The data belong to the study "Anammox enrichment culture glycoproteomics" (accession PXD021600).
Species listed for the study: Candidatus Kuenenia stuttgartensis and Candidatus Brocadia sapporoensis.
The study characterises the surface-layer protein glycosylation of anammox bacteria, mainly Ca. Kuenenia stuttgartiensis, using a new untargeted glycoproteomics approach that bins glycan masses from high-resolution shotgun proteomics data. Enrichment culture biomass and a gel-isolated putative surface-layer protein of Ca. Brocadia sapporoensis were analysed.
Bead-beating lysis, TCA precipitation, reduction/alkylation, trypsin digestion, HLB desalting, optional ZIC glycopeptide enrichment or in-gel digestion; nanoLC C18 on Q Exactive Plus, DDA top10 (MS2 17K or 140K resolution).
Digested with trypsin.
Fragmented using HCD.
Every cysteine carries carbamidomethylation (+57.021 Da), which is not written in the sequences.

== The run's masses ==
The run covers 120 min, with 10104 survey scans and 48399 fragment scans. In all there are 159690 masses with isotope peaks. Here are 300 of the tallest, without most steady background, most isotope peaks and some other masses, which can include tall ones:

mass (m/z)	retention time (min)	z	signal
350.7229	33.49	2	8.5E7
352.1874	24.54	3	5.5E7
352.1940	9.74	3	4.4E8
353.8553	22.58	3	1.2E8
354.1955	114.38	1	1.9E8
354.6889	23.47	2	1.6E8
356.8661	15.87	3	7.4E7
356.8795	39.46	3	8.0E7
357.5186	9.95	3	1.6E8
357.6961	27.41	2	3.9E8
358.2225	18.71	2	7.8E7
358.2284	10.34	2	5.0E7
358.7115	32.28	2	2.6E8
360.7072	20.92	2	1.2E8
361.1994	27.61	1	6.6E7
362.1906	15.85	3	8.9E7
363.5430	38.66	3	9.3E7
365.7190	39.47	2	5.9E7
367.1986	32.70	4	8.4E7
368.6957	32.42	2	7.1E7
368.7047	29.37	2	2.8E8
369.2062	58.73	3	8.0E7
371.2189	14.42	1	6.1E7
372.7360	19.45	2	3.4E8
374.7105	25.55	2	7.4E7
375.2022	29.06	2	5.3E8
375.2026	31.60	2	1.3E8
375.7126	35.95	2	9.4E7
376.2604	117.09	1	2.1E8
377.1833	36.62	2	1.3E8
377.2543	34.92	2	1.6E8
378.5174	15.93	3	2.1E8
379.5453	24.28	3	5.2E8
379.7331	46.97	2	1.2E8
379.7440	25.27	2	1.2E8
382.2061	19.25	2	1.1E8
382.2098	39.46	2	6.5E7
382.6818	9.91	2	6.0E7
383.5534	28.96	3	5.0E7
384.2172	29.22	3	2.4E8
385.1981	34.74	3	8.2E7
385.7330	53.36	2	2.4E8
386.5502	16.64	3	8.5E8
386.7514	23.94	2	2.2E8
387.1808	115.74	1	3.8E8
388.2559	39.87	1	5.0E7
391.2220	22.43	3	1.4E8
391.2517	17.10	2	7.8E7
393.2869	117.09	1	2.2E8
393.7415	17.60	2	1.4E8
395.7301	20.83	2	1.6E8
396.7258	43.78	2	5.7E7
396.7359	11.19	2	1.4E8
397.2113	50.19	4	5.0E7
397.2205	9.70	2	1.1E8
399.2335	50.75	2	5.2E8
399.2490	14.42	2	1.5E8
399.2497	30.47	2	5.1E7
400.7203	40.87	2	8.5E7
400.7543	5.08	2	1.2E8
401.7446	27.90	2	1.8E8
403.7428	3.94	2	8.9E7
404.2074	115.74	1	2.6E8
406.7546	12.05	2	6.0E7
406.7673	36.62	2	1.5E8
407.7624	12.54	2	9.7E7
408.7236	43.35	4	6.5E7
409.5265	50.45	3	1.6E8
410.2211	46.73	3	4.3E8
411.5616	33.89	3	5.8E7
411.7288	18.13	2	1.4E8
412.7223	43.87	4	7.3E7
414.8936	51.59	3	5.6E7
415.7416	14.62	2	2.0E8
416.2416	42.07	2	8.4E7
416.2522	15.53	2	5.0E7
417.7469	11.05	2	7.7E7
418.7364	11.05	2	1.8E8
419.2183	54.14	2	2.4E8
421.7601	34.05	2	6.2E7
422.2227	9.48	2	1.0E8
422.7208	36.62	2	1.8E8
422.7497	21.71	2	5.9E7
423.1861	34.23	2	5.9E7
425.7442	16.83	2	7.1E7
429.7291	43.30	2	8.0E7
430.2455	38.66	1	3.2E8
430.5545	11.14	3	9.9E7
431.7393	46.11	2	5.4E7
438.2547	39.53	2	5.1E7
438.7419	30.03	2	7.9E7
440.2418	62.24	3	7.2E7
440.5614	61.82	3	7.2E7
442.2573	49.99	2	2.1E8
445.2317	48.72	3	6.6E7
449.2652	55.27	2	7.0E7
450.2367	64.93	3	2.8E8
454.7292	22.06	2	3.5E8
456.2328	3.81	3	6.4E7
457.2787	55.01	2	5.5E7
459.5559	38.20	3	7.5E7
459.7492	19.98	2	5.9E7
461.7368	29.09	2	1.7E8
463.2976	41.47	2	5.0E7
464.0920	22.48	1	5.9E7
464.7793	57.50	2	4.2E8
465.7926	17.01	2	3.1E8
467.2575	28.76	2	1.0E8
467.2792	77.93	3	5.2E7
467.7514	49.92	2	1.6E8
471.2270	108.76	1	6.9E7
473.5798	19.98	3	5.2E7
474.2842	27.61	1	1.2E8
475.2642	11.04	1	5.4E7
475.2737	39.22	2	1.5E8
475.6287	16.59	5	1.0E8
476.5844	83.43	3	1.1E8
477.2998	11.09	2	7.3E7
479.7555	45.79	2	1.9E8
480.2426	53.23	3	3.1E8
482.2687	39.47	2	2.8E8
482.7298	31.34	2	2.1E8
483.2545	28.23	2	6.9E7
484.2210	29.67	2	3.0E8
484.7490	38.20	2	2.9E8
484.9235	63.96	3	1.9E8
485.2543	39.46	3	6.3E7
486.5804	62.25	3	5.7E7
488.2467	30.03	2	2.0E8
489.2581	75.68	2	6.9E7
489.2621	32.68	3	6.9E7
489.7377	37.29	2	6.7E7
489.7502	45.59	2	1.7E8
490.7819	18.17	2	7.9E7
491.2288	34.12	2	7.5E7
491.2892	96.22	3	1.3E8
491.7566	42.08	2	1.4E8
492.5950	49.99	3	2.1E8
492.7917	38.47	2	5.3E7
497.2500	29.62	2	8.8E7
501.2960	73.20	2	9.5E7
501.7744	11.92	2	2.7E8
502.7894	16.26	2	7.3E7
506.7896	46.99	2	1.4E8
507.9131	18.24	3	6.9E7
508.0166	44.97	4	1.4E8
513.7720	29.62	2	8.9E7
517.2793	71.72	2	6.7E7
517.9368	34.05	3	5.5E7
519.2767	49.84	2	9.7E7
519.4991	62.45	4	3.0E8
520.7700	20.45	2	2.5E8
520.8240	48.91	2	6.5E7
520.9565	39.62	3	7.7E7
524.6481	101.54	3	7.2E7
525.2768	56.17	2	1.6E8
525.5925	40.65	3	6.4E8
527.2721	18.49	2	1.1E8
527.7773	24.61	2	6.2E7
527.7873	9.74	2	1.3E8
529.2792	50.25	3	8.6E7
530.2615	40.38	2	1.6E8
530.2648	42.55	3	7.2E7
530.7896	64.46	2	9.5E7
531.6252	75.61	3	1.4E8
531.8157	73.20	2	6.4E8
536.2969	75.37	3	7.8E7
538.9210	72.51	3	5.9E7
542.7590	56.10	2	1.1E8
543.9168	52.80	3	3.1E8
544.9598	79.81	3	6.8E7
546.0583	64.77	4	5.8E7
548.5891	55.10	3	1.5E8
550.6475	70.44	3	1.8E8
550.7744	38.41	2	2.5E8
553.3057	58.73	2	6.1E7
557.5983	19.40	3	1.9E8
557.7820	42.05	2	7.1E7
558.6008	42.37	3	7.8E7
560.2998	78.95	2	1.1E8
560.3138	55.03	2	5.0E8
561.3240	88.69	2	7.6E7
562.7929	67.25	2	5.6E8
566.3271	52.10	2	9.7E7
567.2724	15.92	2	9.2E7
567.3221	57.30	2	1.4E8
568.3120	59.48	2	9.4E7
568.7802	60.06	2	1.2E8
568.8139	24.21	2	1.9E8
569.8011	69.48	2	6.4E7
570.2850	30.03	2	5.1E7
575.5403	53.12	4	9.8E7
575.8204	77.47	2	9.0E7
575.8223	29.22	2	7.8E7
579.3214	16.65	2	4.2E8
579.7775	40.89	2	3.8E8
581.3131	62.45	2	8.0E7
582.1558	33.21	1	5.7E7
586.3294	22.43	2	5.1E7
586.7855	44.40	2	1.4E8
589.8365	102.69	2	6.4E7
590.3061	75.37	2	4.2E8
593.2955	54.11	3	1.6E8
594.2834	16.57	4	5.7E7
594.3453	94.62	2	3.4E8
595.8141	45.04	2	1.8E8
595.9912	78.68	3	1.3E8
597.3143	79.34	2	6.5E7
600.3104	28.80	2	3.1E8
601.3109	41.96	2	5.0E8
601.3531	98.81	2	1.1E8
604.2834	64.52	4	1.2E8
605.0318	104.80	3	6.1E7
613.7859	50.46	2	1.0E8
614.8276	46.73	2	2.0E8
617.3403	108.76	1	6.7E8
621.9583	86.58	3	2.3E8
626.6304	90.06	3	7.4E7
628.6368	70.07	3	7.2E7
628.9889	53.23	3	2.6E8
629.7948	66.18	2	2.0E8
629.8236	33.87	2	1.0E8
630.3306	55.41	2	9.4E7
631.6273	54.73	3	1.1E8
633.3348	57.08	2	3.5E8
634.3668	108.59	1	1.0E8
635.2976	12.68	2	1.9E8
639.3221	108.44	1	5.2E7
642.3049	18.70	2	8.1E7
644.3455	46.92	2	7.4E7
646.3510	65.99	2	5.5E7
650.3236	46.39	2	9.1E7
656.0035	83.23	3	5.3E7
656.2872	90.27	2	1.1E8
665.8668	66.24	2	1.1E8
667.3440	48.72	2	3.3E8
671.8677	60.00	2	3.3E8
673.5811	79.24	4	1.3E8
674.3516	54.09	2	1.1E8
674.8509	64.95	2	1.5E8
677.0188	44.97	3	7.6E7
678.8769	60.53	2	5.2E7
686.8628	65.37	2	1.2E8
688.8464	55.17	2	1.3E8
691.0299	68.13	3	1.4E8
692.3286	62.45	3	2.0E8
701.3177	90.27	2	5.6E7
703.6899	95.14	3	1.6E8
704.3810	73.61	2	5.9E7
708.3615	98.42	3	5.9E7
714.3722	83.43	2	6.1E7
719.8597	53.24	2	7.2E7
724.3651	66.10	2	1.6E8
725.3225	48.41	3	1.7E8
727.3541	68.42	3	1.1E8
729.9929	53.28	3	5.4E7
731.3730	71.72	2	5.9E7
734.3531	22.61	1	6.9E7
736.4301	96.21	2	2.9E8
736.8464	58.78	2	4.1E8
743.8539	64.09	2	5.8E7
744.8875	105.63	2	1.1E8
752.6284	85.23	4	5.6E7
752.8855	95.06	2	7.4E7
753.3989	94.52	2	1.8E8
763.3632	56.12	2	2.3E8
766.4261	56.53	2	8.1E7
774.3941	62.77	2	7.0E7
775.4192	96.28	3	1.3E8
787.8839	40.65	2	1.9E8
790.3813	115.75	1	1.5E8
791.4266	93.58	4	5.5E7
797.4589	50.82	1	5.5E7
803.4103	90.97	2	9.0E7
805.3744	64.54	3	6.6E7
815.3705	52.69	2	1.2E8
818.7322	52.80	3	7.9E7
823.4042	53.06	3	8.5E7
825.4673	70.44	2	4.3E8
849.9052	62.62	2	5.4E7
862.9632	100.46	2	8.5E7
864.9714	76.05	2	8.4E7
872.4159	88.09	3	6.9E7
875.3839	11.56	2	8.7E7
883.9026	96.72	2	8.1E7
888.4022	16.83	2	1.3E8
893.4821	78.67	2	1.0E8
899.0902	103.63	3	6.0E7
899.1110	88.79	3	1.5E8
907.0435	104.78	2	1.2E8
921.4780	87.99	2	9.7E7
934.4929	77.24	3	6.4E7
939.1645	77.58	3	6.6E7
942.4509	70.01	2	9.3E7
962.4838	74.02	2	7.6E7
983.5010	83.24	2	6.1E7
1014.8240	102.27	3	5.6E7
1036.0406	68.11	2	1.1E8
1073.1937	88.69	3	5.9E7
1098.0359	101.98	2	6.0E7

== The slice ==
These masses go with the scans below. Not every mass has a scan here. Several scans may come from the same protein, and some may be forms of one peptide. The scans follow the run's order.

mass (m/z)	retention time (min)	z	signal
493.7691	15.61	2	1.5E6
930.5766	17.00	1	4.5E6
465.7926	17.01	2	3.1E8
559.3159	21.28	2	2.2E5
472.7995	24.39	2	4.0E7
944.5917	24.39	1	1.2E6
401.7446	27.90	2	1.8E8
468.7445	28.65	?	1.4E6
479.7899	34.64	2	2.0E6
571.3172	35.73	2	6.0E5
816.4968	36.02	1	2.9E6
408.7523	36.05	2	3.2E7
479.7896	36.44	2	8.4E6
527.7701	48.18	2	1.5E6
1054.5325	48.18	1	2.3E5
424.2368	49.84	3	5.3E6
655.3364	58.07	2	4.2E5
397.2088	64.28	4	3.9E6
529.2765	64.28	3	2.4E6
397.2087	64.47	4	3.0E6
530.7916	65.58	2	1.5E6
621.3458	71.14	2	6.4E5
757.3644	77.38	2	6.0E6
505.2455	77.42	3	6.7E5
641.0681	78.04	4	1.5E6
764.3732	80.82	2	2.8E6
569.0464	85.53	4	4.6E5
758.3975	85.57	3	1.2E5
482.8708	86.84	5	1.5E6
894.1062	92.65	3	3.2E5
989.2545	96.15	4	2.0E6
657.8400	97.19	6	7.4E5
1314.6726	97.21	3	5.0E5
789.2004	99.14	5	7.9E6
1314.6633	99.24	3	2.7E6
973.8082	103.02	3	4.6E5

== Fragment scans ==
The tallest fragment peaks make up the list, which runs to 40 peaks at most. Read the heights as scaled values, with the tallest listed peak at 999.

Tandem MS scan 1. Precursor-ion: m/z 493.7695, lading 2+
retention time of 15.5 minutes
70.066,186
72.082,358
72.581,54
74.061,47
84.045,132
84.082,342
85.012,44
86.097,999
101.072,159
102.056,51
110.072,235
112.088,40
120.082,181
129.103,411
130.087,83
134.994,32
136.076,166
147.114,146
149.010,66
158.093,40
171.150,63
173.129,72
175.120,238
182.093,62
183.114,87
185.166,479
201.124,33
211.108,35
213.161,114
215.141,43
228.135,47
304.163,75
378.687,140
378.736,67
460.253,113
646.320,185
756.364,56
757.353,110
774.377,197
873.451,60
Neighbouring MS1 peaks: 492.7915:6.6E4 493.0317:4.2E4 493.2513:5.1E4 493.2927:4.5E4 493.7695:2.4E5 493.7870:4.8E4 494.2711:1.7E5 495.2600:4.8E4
ID: IVQGEGVER
Estimated probability: 99%
Explained peaks: 86.097: Imm-L/I; 185.166: a2; 72.082: Imm-V; 175.120: y1; 774.377: y7; 646.320: y6; 101.072: Imm-Q; 378.687: y7-18^2; 84.045: Imm-E-18; 213.161: b2; 460.253: y4; 757.353: y7-17; 304.163: y2; 873.451: y8; 756.364: y7-18; 102.056: Imm-E; 228.135: internal-VQ; 158.093: y1-17; 112.088: Imm-R-17

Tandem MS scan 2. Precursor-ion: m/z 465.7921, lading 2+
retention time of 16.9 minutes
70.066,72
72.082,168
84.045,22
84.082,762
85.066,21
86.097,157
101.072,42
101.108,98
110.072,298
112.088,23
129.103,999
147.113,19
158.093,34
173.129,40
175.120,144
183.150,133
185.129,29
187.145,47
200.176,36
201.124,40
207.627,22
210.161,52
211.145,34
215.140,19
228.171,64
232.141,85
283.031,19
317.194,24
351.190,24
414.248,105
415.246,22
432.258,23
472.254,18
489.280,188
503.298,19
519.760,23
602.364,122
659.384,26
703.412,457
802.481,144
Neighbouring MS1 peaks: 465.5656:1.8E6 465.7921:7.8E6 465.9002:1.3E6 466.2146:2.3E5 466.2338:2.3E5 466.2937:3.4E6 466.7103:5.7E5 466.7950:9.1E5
ID: KVTLGGSIR
Estimated probability: 99%
Explained peaks: 84.082: Imm-K-17; 703.412: y7; 489.280: y5; 72.082: Imm-V; 86.097: Imm-L/I; 175.120: y1; 802.481: y8; 602.364: y6; 414.248: y4-18; 101.108: a1; 228.171: b2; 210.161: b2-18; 200.176: a2; 158.093: y1-17; 211.145: b2-17; 112.088: Imm-R-17; 432.258: y4; 207.627: y4-18^2; 472.254: y5-17

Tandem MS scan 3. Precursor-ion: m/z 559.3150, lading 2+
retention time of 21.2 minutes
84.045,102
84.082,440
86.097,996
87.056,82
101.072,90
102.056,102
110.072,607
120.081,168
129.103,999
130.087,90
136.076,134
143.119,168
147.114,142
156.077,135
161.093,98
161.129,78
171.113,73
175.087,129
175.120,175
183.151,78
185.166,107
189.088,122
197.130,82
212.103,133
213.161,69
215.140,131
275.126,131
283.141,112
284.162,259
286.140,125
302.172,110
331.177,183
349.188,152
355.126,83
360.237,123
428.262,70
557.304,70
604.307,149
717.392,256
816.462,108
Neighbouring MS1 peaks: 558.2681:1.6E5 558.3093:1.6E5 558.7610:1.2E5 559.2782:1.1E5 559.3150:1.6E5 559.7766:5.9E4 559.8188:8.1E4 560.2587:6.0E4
ID: TSLVIEDGRK
Estimated probability: 99%
Explained peaks: 129.103: y1-18; 86.097: Imm-L/I; 84.082: Imm-K-17; 284.162: b3-18; 717.392: y6; 604.307: y5; 147.114: y1; 360.237: y3; 189.088: b2; 302.172: b3; 816.462: y7; 102.056: Imm-E; 84.045: Imm-E-18; 161.093: a2; 130.087: y1-17

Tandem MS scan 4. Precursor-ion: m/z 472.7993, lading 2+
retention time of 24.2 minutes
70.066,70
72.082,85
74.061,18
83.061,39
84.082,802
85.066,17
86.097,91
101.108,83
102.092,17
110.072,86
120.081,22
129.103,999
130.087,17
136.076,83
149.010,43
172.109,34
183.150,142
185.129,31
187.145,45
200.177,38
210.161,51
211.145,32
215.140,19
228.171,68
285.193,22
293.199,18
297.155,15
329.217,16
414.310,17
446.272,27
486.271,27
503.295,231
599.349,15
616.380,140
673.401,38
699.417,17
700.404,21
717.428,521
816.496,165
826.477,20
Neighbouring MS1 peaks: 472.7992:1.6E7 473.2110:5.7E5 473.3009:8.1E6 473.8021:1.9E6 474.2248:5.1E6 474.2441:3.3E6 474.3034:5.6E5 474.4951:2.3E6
Against scan 2, the neutral mass is about 14.01 Da heavier. Recurring here: that scan's b2. Shifted by that mass: scan 2's y4 to 446.272, y5 to 503.295, y6 to 616.380, y7 to 717.428, y8 to 816.496.
ID: KVTLGGSIR[Methyl]
Estimated probability: 90%
Explained peaks: 84.082: Imm-K-17; 717.428: y7; 503.295: y5; 816.496: y8; 616.380: y6; 86.097: Imm-L/I; 72.082: Imm-V; 101.108: a1; 228.171: b2; 210.161: b2-18; 200.177: a2; 172.109: y1-17; 211.145: b2-17; 446.272: y4; 486.271: y5-17; 285.193: y2-17; 700.404: y7-17; 74.061: Imm-T; 699.417: y7-18; 329.217: b3; 599.349: y6-17

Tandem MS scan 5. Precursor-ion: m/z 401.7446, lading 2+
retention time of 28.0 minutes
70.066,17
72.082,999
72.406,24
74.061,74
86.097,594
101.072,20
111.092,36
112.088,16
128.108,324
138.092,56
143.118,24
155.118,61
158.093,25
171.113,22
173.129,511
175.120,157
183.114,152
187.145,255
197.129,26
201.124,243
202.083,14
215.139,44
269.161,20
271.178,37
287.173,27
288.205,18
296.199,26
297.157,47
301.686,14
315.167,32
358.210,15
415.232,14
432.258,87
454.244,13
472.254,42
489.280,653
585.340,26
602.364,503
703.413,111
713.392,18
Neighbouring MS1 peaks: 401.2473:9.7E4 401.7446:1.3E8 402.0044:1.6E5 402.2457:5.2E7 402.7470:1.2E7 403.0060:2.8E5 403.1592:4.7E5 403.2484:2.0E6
Compared with scan 2, this peptide measures about 128.10 Da lighter. Recurring here: that scan's y1, y4, y5, y6 and y7.
ID: VTLGGSIR
Estimated probability: 99%
Explained peaks: 72.082: Imm-V; 489.280: y5; 86.097: Imm-L/I; 173.129: a2; 602.364: y6; 187.145: internal-TL-28; 201.124: b2; 175.120: y1; 183.114: b2-18; 703.413: y7; 432.258: y4; 74.061: Imm-T; 215.139: internal-TL; 472.254: y5-17; 271.178: y2-17; 315.167: internal-LGGS; 296.199: b3-18; 197.129: internal-TL-18; 585.340: y6-17; 158.093: y1-17; 143.118: internal-LG-28; 171.113: internal-LG; 288.205: y2; 112.088: Imm-R-17; 358.210: y3-17; 202.083: internal-GGS; 415.232: y4-17; 301.686: y6^2

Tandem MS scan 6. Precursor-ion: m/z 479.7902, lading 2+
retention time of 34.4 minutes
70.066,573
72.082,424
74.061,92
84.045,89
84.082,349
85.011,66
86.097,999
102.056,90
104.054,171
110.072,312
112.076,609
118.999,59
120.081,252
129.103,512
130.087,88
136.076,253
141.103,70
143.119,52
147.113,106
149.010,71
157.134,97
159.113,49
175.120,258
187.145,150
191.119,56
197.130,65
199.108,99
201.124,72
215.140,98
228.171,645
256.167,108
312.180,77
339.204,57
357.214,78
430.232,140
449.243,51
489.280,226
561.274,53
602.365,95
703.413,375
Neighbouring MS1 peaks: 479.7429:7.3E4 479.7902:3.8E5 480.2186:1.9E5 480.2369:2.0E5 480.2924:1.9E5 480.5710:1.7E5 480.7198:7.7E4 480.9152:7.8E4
ID: no reliable match

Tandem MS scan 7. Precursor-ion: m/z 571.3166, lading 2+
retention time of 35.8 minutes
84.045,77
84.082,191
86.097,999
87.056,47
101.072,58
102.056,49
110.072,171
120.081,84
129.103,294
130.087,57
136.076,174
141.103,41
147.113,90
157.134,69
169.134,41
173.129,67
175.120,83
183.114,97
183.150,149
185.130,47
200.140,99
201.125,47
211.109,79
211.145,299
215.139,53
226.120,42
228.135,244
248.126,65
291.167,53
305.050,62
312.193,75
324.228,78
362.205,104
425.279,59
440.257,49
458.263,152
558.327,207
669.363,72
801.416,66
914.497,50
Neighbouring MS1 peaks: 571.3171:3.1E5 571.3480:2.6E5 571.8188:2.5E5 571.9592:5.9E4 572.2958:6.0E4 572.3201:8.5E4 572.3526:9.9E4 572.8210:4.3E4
ID: INLDQPVAGSK
Estimated probability: 99%
Explained peaks: 86.097: Imm-L/I; 129.103: y1-18; 228.135: b2; 558.327: y6; 84.082: Imm-K-17; 362.205: y4; 200.140: a2; 147.113: y1; 211.109: b2-17; 84.045: Imm-Q-17; 669.363: y7-17; 801.416: y8; 101.072: Imm-Q; 130.087: y1-17; 291.167: y3; 914.497: y9; 87.056: Imm-N; 226.120: internal-QP

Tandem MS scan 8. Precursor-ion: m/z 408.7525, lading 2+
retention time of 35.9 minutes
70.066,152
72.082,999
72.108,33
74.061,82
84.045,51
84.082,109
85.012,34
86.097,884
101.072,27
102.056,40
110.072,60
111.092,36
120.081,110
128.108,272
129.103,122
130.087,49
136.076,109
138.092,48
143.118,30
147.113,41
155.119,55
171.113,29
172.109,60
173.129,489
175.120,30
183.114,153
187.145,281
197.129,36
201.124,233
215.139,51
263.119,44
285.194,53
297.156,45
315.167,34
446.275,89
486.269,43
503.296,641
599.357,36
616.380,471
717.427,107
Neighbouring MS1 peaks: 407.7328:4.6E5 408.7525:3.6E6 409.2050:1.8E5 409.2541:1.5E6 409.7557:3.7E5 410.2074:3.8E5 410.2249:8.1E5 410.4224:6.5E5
Compared with scan 5, this peptide measures about 14.02 Da heavier. The peaks in common include scan 5's b2. Moved by the same mass: that scan's y4 to 446.275, y5 to 503.296, y6 to 616.380, y7 to 717.427.
ID: VTLGGSIR[Methyl]
Estimated probability: 85%
Explained peaks: 72.082: Imm-V; 86.097: Imm-L/I; 503.296: y5; 173.129: a2; 616.380: y6; 187.145: internal-TL-28; 201.124: b2; 183.114: b2-18; 717.427: y7; 446.275: y4; 74.061: Imm-T; 172.109: y1-17; 285.194: y2-17; 215.139: internal-TL; 486.269: y5-17; 197.129: internal-TL-18; 599.357: y6-17; 315.167: internal-LGGS; 143.118: internal-LG-28; 171.113: internal-LG

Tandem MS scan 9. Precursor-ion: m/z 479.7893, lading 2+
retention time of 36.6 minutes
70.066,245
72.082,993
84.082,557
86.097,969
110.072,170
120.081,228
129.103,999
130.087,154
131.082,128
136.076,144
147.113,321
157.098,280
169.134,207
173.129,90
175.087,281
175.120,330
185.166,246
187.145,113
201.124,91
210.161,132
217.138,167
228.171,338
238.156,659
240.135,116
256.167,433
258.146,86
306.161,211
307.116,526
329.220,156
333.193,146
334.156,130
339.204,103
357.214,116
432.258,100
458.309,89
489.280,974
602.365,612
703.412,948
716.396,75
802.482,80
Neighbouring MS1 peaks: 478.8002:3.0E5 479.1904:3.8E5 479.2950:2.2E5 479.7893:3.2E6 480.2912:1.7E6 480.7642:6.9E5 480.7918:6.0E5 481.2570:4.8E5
ID: [Formyl]-KVTLGGSIR
Estimated probability: 50%
Other possibilities: K[Formyl]VTLGGSIR (prob. 40%)
These differ only in where the modification sits.
Explained peaks (best match): 129.103: a1; 72.082: Imm-V; 489.280: y5; 86.097: Imm-L/I; 703.412: y7; 238.156: b2-18; 602.365: y6; 84.082: Imm-K-17; 256.167: b2; 228.171: a2; 175.120: y1; 157.098: b1; 329.220: a3; 357.214: b3; 240.135: internal-GSI-18; 339.204: b3-18; 432.258: y4; 201.124: internal-VT; 173.129: internal-VT-28; 258.146: internal-GSI; 802.482: y8

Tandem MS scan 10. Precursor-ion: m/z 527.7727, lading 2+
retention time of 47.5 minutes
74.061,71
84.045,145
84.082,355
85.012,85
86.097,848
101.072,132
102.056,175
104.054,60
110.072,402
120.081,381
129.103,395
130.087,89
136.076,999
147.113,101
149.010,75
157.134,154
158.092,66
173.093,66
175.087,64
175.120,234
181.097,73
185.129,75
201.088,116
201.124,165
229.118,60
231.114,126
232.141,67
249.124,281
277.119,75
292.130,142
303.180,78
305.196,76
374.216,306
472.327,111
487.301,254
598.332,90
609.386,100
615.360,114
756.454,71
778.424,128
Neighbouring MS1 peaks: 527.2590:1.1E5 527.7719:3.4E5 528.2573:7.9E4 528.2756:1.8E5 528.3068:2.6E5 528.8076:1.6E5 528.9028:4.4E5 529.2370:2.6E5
ID: EFYQIAAGR
Estimated probability: 99%
Explained peaks: 136.076: Imm-Y; 86.097: Imm-L/I; 120.081: Imm-F; 374.216: y4; 249.124: a2; 487.301: y5; 175.120: y1; 102.056: a1; 157.134: internal-IA-28; 84.045: Imm-E-18; 292.130: internal-YQ; 101.072: Imm-Q; 778.424: y7; 615.360: y6; 598.332: y6-17; 303.180: y3; 277.119: b2; 185.129: internal-IA; 232.141: y2; 158.092: y1-17

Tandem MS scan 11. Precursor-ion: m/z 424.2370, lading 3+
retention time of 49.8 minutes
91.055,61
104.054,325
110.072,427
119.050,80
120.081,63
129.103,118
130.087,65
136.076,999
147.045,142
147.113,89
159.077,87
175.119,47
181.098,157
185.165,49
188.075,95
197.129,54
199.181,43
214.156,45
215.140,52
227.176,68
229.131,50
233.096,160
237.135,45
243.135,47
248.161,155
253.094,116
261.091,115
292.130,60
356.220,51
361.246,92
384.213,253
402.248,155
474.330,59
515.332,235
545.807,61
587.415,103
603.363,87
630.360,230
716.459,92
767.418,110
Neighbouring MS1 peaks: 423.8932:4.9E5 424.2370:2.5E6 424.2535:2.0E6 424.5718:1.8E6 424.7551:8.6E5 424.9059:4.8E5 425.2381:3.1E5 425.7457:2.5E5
ID: no reliable match

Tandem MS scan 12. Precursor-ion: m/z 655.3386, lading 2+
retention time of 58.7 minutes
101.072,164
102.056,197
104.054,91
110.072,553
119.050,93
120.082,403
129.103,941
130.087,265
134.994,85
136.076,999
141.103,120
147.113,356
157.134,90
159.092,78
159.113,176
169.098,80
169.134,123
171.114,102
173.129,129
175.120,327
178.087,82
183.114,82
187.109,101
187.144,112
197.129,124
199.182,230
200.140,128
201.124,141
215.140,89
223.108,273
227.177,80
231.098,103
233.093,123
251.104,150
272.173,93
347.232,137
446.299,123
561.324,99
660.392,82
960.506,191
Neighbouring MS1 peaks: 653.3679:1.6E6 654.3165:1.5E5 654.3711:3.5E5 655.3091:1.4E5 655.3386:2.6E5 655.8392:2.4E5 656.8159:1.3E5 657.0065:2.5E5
ID: YSVGDQVDVSIK
Estimated probability: 99%
Explained peaks: 136.076: Imm-Y; 129.103: y1-18; 147.113: y1; 223.108: a2; 130.087: y1-17; 960.506: y9; 101.072: Imm-Q; 251.104: b2; 347.232: y3; 233.093: b2-18; 446.299: y4; 561.324: y5; 660.392: y6

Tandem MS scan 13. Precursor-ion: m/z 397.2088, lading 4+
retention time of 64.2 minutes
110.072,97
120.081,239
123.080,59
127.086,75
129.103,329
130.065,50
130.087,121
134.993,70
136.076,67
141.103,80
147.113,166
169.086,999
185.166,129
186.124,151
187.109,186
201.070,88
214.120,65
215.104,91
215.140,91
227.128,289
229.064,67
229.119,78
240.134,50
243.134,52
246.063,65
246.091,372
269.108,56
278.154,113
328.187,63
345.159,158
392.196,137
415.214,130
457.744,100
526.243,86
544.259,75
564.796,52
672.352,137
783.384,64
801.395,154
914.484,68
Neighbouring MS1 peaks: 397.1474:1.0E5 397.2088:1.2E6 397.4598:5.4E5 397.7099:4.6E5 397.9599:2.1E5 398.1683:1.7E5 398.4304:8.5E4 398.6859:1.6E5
ID: MNVIDVIEKEHMK
Estimated probability: 99%
Explained peaks: 246.091: b2; 129.103: y1-18; 147.113: y1; 345.159: b3; 801.395: y6; 392.196: y6-18^2; 415.214: y3; 130.087: y1-17; 278.154: y2; 457.744: y7^2; 110.072: Imm-H; 526.243: y4-18; 544.259: y4; 914.484: y7; 229.064: b2-17; 783.384: y6-18; 328.187: internal-VID; 564.796: y9^2

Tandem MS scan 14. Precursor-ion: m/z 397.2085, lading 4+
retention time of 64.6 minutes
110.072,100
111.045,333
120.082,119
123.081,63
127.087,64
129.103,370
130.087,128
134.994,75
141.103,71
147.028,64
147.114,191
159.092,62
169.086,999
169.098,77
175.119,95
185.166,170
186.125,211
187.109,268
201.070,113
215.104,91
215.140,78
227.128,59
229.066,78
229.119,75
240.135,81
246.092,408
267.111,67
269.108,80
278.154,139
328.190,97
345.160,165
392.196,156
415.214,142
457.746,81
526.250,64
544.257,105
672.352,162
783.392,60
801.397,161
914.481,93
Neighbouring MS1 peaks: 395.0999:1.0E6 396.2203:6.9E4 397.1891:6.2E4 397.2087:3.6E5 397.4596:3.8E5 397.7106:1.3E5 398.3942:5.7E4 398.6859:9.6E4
Same precursor as scan 13 and at about the same time. Shared peaks include that scan's b2, b3, y1, y2, y3, y4, y6 and y7^2.
ID: MNVIDVIEKEHMK
Estimated probability: 99%
Explained peaks: 246.092: b2; 129.103: y1-18; 147.114: y1; 345.160: b3; 672.352: y5; 801.397: y6; 392.196: y6-18^2; 415.214: y3; 278.154: y2; 130.087: y1-17; 544.257: y4; 110.072: Imm-H; 328.190: internal-VID; 457.746: y7^2; 229.066: b2-17; 526.250: y4-18; 783.392: y6-18

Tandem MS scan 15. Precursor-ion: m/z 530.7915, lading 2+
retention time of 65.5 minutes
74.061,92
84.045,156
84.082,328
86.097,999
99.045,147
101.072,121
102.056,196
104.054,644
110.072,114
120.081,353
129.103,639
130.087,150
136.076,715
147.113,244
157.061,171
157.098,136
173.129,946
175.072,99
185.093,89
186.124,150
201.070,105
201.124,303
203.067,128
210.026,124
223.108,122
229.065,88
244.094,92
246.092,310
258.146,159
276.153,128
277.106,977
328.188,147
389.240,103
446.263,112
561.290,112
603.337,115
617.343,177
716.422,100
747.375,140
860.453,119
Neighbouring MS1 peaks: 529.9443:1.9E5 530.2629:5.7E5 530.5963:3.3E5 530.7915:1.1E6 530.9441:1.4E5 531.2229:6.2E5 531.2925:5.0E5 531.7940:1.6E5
Relative to scan 14, this peptide measures about 525.24 Da lighter. Recurring here: that scan's b2 and y1. Shifted by that mass: scan 14's y6 to 276.153 (y2 here).
ID: MNVIDVIEK
Estimated probability: 95%
Explained peaks: 86.097: Imm-L/I; 104.054: Imm-M; 129.103: y1-18; 84.082: Imm-K-17; 246.092: b2; 147.113: y1; 102.056: Imm-E; 258.146: y2-18; 84.045: Imm-E-18; 130.087: y1-17; 328.188: internal-VID; 276.153: y2; 603.337: y5; 389.240: y3; 716.422: y6; 229.065: b2-17
Probable co-eluting peptide: TVLWDGLEK, 2+, precursor 530.79. Ions: 201.124: b2; 446.263: y4; 561.290: y5; 747.375: y6; 860.453: y7

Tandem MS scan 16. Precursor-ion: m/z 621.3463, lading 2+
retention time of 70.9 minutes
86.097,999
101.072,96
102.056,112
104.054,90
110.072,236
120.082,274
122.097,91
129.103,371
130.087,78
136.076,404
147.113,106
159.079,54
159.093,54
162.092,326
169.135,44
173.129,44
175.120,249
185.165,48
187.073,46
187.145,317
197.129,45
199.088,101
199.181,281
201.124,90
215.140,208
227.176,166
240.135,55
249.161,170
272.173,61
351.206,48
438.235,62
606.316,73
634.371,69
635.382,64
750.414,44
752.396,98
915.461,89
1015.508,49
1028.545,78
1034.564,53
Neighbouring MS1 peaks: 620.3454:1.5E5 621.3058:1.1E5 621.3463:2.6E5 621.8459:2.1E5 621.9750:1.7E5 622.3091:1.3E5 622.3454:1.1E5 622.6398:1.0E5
ID: IIVVDTYSFGK
Estimated probability: 90%
Explained peaks: 86.097: Imm-L/I; 136.076: Imm-Y; 129.103: y1-18; 199.181: a2; 120.082: Imm-F; 227.176: b2; 147.113: y1; 130.087: y1-17; 438.235: y4; 1015.508: y9; 351.206: y3

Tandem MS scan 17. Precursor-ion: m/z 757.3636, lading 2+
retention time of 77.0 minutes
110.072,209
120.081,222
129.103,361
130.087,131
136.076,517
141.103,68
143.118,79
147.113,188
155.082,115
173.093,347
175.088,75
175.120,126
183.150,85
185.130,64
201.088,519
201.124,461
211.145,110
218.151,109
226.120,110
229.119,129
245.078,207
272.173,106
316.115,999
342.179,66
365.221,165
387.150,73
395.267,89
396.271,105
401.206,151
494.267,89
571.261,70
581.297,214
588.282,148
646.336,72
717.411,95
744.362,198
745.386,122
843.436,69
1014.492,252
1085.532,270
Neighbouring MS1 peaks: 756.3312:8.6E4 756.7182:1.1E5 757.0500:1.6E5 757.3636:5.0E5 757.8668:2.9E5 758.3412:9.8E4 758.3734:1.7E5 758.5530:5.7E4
ID: AEDIAGNVYSEFAK
Estimated probability: 99%
Explained peaks: 316.115: b3; 201.088: b2; 136.076: Imm-Y; 201.124: y2-17; 129.103: y1-18; 173.093: a2; 1085.532: y10; 1014.492: y9; 120.081: Imm-F; 581.297: y5; 245.078: internal-ED; 744.362: y6; 147.113: y1; 365.221: y3; 130.087: y1-17; 229.119: internal-DI; 218.151: y2; 494.267: y4; 843.436: y7; 342.179: internal-AGNV; 185.130: internal-IA

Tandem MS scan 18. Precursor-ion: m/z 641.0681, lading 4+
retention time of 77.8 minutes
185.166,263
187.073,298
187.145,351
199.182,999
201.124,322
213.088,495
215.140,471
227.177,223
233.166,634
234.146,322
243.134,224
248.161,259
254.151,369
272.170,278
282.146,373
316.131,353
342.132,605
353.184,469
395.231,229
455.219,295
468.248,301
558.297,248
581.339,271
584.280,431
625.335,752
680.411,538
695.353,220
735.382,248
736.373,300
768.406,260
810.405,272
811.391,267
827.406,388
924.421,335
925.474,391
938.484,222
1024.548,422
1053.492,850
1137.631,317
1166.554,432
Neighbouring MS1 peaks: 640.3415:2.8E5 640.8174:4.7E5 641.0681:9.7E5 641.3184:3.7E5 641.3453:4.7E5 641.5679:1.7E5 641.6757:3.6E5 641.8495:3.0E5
ID: no reliable match

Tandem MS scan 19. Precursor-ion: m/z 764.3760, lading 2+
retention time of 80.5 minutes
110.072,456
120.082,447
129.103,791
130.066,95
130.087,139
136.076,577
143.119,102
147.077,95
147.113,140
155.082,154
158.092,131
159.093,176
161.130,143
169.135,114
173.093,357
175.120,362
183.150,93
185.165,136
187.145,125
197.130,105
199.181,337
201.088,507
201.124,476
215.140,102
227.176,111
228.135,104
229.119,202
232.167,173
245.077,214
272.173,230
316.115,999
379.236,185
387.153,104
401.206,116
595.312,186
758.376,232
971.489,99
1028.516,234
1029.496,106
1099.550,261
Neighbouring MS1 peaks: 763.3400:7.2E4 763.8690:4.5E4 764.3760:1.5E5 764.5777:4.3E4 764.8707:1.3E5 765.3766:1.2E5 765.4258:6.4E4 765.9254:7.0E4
ID: unidentified

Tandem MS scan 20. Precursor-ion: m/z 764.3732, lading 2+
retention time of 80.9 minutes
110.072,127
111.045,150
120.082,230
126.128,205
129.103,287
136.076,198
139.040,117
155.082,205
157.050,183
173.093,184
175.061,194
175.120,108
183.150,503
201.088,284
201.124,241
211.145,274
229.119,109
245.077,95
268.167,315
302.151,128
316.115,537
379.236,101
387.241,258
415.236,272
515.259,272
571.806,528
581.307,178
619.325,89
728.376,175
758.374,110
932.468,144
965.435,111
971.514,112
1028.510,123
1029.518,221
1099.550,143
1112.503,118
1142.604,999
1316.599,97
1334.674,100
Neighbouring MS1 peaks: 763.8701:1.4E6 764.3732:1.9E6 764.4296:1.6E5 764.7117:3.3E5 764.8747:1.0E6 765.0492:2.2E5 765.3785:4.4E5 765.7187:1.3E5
ID: no confident match

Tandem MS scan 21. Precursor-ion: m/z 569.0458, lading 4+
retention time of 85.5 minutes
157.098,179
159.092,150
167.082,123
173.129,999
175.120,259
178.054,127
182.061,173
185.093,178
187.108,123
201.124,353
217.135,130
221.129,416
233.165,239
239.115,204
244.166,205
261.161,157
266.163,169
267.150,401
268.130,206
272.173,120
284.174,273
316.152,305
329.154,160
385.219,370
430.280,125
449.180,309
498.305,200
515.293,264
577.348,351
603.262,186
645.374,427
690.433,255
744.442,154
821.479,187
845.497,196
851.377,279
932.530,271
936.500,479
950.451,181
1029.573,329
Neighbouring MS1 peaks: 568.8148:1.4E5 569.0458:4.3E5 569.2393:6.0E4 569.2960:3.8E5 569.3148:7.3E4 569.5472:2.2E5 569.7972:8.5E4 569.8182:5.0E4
ID: TFKTEEDVFFPSTVFITHK
Estimated probability: 99%
Explained peaks: 645.374: y5; 221.129: a2; 267.150: y2-17; 385.219: y3; 1029.573: y9; 851.377: b7; 284.174: y2; 932.530: y8; 515.293: y9^2; 498.305: y4; 845.497: y7; 950.451: b8; 266.163: y2-18; 744.442: y6

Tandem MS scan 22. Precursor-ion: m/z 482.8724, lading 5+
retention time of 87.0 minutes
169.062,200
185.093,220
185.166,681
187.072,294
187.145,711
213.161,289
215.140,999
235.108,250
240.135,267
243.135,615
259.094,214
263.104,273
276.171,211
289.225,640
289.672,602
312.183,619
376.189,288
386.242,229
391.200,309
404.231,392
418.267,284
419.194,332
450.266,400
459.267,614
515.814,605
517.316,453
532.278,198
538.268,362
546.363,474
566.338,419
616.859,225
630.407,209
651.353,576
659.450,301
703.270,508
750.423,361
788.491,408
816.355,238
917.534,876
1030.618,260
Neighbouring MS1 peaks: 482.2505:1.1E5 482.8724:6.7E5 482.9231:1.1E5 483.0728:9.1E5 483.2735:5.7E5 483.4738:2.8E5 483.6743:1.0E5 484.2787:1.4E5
ID: unknown

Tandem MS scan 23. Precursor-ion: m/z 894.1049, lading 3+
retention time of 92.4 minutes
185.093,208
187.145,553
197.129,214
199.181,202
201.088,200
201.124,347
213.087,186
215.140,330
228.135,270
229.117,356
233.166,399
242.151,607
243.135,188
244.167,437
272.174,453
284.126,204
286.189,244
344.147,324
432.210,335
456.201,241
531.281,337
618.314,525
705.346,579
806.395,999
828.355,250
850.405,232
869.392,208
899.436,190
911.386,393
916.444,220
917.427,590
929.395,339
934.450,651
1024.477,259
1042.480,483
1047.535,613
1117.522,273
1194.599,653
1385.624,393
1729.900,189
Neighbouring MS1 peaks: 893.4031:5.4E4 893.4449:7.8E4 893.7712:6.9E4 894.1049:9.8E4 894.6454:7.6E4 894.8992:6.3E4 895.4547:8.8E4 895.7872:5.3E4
ID: not identified

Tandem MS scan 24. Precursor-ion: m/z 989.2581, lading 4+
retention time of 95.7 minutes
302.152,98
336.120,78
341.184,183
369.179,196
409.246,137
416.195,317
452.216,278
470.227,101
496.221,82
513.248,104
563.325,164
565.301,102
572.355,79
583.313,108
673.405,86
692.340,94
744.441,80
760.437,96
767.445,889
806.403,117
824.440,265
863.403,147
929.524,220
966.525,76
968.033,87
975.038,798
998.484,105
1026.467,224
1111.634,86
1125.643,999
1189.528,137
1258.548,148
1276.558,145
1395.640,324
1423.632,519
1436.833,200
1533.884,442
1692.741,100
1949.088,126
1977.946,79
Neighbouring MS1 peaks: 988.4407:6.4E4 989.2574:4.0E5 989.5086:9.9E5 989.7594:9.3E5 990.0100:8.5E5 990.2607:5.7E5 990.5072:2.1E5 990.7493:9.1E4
ID: TRAEYANGYYSFPGDVTLPGFNPPTIPVGGAATGTR[Methyl]PK
Estimated probability: 35%
Explained peaks: 1125.643: y12; 767.445: y16^2; 975.038: y20^2; 1423.632: b12; 1533.884: y16; 1395.640: a12; 416.195: internal-PGFN; 1026.467: b9; 929.524: y10; 1436.833: y15; 369.179: internal-PGDV; 563.325: y12^2; 1258.548: b11-18; 863.403: b8; 1276.558: b11; 409.246: internal-PPTI; 1189.528: b10; 1949.088: y20; 583.313: internal-PGDVTL; 513.248: internal-PGFNP; 470.227: internal-PGDVT; 1692.741: b15; 302.152: b5-18^2; 692.340: b6; 673.405: y6; 744.441: y7; 572.355: y5; 966.525: y20-17^2

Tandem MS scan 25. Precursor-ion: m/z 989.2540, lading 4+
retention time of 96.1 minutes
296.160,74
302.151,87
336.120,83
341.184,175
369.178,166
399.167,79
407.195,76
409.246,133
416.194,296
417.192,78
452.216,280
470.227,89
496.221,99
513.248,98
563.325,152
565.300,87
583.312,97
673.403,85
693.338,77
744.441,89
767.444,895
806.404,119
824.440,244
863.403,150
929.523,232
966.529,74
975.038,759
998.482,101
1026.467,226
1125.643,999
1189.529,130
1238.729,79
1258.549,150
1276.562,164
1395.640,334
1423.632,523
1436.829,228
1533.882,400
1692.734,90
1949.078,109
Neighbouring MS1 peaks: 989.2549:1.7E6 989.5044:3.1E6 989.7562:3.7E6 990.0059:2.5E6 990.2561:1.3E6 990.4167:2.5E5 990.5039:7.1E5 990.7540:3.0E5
ID: TRAEYANGYYSFPGDVTLPGFNPPTIPVGGAATGTR[Methyl]PK
Estimated probability: 35%
Explained peaks: 1125.643: y12; 767.444: y16^2; 975.038: y20^2; 1423.632: b12; 1533.882: y16; 1395.640: a12; 416.194: internal-PGFN; 929.523: y10; 1436.829: y15; 1026.467: b9; 369.178: internal-PGDV; 1276.562: b11; 563.325: y12^2; 863.403: b8; 1258.549: b11-18; 409.246: internal-PPTI; 1189.529: b10; 1949.078: y20; 513.248: internal-PGFNP; 583.312: internal-PGDVTL; 1692.734: b15; 470.227: internal-PGDVT; 744.441: y7; 302.151: b5-18^2; 673.403: y6; 1238.729: y13; 296.160: internal-PPT; 966.529: y20-17^2

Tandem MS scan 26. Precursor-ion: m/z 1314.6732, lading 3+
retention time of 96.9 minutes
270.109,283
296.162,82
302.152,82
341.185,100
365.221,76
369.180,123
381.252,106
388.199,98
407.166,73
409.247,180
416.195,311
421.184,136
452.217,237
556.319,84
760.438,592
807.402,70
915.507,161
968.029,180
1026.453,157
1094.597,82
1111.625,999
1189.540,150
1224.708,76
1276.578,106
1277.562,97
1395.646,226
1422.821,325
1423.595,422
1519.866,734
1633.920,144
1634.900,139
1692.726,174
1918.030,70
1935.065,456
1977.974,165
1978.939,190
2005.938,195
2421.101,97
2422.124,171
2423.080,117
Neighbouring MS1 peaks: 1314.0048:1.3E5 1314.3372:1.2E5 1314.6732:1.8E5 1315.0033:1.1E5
ID: TRAEYANGYYSFPGDVTLPGFNPPTIPVGGAATGTRPK at M+2
Estimated probability: 90%
Explained peaks: 1111.625: y12; 1519.866: y16; 760.438: y16^2; 1935.065: y20; 1422.821: y15; 416.195: internal-PGFN; 270.109: internal-PGD; 2005.938: b18; 968.029: y20^2; 409.247: internal-PPTI; 1692.726: b15; 2422.124: b22 13C; 915.507: y10; 1026.453: b9; 1189.540: b10; 1633.920: y17; 369.180: internal-PGDV; 1276.578: b11; 2421.101: b22; 556.319: y12^2; 1094.597: y12-17; 296.162: internal-PPT; 302.152: b5-18^2; 1224.708: y13; 1918.030: y20-17

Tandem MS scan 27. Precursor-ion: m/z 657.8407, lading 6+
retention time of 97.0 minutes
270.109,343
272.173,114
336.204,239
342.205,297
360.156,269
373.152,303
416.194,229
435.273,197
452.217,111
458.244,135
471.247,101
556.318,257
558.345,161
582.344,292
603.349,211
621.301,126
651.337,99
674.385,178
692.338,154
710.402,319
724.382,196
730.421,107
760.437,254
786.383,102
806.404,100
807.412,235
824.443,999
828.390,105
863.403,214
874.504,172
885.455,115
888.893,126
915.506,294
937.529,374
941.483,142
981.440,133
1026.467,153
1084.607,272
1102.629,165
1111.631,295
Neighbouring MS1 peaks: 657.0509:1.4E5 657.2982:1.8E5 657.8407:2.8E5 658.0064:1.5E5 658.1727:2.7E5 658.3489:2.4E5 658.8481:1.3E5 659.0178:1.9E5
ID: TRAEYANGYYSFPGDVTLPGFNPPTIPVGGAATGTRPK at M+2
Estimated probability: 85%
Explained peaks: 270.109: internal-PGD; 1111.631: y12; 915.506: y10; 556.318: y12^2; 760.437: y16^2; 416.194: internal-PGFN; 863.403: b8; 558.345: y5; 692.338: b6; 1026.467: b9; 458.244: b4; 621.301: b5; 730.421: y7

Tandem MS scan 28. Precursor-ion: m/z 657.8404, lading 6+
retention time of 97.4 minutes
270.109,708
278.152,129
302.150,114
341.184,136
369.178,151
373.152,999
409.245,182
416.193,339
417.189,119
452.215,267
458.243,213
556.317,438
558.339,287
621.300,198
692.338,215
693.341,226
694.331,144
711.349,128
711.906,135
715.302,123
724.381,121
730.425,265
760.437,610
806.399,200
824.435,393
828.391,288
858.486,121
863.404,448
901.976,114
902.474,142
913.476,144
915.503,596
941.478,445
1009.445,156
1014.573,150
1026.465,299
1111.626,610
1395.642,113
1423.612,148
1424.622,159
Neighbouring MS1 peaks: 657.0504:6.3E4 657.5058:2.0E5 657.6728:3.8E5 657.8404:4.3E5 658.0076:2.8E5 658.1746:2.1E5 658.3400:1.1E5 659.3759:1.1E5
ID: TRAEYANGYYSFPGDVTLPGFNPPTIPVGGAATGTRPK at M+2
Estimated probability: 85%
Explained peaks: 270.109: internal-PGD; 1111.626: y12; 760.437: y16^2; 915.503: y10; 863.404: b8; 556.317: y12^2; 416.193: internal-PGFN; 1026.465: b9; 558.339: y5; 730.425: y7; 693.341: b6 13C; 692.338: b6; 621.300: b5; 409.245: internal-PPTI; 1009.445: b9-17; 369.178: internal-PGDV; 1014.573: y11; 711.906: y15^2; 858.486: y9; 302.150: b5-18^2

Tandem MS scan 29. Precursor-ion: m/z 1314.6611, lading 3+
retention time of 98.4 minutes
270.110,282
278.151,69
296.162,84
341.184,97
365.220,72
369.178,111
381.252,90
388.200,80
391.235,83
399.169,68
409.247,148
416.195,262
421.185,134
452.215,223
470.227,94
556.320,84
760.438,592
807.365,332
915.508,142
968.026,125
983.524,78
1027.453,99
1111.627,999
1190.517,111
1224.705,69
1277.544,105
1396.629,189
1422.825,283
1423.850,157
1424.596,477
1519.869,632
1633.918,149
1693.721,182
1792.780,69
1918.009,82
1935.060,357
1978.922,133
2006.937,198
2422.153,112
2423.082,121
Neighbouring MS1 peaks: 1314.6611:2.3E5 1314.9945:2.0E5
ID: TRAEYAN[Deamidated]GYYSFPGDVTLPGFNPPTIPVGGAATGTRPK at M+1
Estimated probability: 90%
Explained peaks: 1111.627: y12; 1519.869: y16; 760.438: y16^2; 1424.596: b12; 1935.060: y20; 807.365: b7; 1422.825: y15; 270.110: internal-PGD; 416.195: internal-PGFN; 2006.937: b18; 1396.629: a12; 1693.721: b15; 1633.918: y17; 409.247: internal-PPTI; 915.508: y10; 1978.922: a18; 968.026: y20^2; 2422.153: b22; 369.178: internal-PGDV; 1190.517: b10; 1277.544: b11; 1027.453: b9; 470.227: internal-PGDVT; 556.320: y12^2; 296.162: internal-PPT; 1918.009: y20-17; 1224.705: y13; 278.151: internal-PPT-18; 1792.780: b16

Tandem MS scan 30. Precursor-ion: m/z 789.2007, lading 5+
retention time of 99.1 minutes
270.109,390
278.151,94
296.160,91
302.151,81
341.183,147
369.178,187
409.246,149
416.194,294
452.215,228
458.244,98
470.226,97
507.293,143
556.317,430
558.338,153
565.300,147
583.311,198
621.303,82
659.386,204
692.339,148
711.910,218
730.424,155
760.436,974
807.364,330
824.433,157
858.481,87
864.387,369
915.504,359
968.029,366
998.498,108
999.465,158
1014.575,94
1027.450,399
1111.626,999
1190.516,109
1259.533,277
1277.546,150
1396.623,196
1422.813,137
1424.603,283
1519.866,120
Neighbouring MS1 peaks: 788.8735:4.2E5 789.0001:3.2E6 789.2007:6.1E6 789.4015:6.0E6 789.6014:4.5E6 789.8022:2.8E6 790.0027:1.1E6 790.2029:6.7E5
ID: TRAEYAN[Deamidated]GYYSFPGDVTLPGFNPPTIPVGGAATGTRPK at M+1
Estimated probability: 90%
Explained peaks: 1111.626: y12; 760.436: y16^2; 556.317: y12^2; 1027.450: b9; 270.109: internal-PGD; 864.387: b8; 968.029: y20^2; 915.504: y10; 807.364: b7; 416.194: internal-PGFN; 1259.533: b11-18; 711.910: y15^2; 659.386: y6; 583.311: internal-PGDVTL; 369.178: internal-PGDV; 730.424: y7; 558.338: y5; 1277.546: b11; 409.246: internal-PPTI; 692.339: b6; 507.293: y16^3; 1422.813: y15; 1519.866: y16; 1190.516: b10; 470.226: internal-PGDVT; 1014.575: y11; 278.151: internal-PPT-18; 296.160: internal-PPT; 858.481: y9; 621.303: b5; 302.151: b5-18^2

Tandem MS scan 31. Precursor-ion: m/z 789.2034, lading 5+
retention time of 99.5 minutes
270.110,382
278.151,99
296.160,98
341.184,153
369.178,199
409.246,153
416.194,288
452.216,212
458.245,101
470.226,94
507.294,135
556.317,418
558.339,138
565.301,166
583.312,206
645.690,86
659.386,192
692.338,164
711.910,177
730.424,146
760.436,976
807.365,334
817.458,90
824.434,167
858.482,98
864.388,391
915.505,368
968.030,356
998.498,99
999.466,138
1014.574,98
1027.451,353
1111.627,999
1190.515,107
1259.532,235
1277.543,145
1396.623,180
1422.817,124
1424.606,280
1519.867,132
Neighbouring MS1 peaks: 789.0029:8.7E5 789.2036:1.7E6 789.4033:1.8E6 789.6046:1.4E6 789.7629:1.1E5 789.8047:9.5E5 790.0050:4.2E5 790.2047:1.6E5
ID: TRAEYAN[Deamidated]GYYSFPGDVTLPGFNPPTIPVGGAATGTRPK at M+1
Estimated probability: 90%
Explained peaks: 1111.627: y12; 760.436: y16^2; 556.317: y12^2; 864.388: b8; 270.110: internal-PGD; 915.505: y10; 968.030: y20^2; 1027.451: b9; 807.365: b7; 416.194: internal-PGFN; 1424.606: b12; 1259.532: b11-18; 583.312: internal-PGDVTL; 369.178: internal-PGDV; 659.386: y6; 1396.623: a12; 711.910: y15^2; 692.338: b6; 409.246: internal-PPTI; 730.424: y7; 1277.543: b11; 558.339: y5; 507.294: y16^3; 1519.867: y16; 1422.817: y15; 1190.515: b10; 278.151: internal-PPT-18; 858.482: y9; 1014.574: y11; 296.160: internal-PPT; 470.226: internal-PGDVT; 817.458: y17^2; 645.690: y20^3

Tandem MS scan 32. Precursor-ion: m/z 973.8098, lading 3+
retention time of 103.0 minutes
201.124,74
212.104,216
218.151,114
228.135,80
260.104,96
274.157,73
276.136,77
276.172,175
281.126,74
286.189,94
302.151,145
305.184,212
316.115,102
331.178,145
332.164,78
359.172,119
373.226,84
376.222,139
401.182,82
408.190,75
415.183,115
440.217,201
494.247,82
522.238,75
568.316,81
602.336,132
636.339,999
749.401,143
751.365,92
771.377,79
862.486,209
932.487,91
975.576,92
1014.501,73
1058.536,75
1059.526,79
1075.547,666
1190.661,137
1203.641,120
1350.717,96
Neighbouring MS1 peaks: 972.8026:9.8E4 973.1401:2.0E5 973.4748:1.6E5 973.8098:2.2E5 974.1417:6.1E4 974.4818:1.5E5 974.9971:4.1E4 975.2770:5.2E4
ID: GEFQTAAQAEELKAEDIAGNVYSEFAK at M+3
Estimated probability: 30%
Explained peaks: 218.151: y2; 201.124: y2-17; 1014.501: y9

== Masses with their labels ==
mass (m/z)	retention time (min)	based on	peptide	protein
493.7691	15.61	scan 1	IVQGEGVER	RPL19
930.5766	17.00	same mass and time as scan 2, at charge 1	KVTLGGSIR	Putative outer membrane protein (OMP) (Q1PZX1)
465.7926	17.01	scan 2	KVTLGGSIR	Putative outer membrane protein (OMP) (Q1PZX1)
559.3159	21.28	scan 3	TSLVIEDGRK	speE
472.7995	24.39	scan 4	KVTLGGSIR[Methyl]	Putative outer membrane protein (OMP) (Q1PZX1)
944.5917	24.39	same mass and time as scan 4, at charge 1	KVTLGGSIR[Methyl]	Putative outer membrane protein (OMP) (Q1PZX1)
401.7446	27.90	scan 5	VTLGGSIR	Putative outer membrane protein (OMP) (Q1PZX1)
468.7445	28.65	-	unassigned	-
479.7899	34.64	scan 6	unassigned	-
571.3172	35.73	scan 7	INLDQPVAGSK	fadL
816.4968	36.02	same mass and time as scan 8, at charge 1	VTLGGSIR[Methyl]	Putative outer membrane protein (OMP) (Q1PZX1)
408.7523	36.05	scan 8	VTLGGSIR[Methyl]	Putative outer membrane protein (OMP) (Q1PZX1)
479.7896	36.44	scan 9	[Formyl]-KVTLGGSIR (site uncertain)	Putative outer membrane protein (OMP) (Q1PZX1)
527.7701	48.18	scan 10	EFYQIAAGR	speE
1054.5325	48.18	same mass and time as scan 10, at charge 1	EFYQIAAGR	speE
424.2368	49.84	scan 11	unassigned	-
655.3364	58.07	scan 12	YSVGDQVDVSIK	RPL19
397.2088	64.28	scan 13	MNVIDVIEKEHMK	RPL19
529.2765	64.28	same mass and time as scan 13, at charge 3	MNVIDVIEKEHMK	RPL19
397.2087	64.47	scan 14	MNVIDVIEKEHMK	RPL19
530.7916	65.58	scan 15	MNVIDVIEK	RPL19
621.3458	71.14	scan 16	IIVVDTYSFGK	speE
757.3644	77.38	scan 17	AEDIAGNVYSEFAK	Putative outer membrane protein (OMP) (Q1PZX1)
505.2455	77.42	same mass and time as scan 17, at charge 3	AEDIAGNVYSEFAK	Putative outer membrane protein (OMP) (Q1PZX1)
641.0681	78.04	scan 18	unassigned	-
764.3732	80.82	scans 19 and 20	unassigned	-
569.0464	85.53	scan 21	TFKTEEDVFFPSTVFITHK	fadL
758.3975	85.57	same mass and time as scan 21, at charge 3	TFKTEEDVFFPSTVFITHK	fadL
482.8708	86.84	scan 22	unassigned	-
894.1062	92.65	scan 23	unassigned	-
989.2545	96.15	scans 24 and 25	TRAEYANGYYSFPGDVTLPGFNPPTIPVGGAATGTR[Methyl]PK (only a guess)	Putative outer membrane protein (OMP) (Q1PZX1), if the peptide is right
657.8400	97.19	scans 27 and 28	TRAEYANGYYSFPGDVTLPGFNPPTIPVGGAATGTRPK at M+2	Putative outer membrane protein (OMP) (Q1PZX1)
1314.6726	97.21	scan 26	TRAEYANGYYSFPGDVTLPGFNPPTIPVGGAATGTRPK at M+2	Putative outer membrane protein (OMP) (Q1PZX1)
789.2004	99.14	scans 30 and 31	TRAEYAN[Deamidated]GYYSFPGDVTLPGFNPPTIPVGGAATGTRPK at M+1	Putative outer membrane protein (OMP) (Q1PZX1)
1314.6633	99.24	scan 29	TRAEYAN[Deamidated]GYYSFPGDVTLPGFNPPTIPVGGAATGTRPK at M+1	Putative outer membrane protein (OMP) (Q1PZX1)
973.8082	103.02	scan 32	GEFQTAAQAEELKAEDIAGNVYSEFAK at M+3 (only a guess)	Putative outer membrane protein (OMP) (Q1PZX1), if the peptide is right

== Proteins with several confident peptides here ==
- Scans 1, 12, 13, 14 and 15: 4 peptides of Large ribosomal subunit protein bL19 (RPL19, Q1Q245, Kuenenia stuttgartiensis). These scans cover residues 6-18, 24-35 and 68-76 of its 120 residues.
- Scans 2, 4, 5, 8, 9, 17, 26, 27, 28, 29, 30 and 31: 4 peptides of Putative outer membrane protein (OMP) (KSMBR1_1628, Q1PZX1, Kuenenia stuttgartiensis). These scans cover residues 102-162 of its 556 residues. Scans 24, 25 and 32 may belong here too.
- Scans 3, 10 and 16: 3 peptides of Polyamine aminopropyltransferase (speE, Q1PW20, Kuenenia stuttgartiensis). These scans cover residues 37-47, 136-145 and 177-185 of its 313 residues.
- Scans 7 and 21: 2 peptides of Long-chain fatty acid transport protein (fadL, Q1PVJ6, Kuenenia stuttgartiensis). These scans cover residues 93-111 and 298-308 of its 429 residues.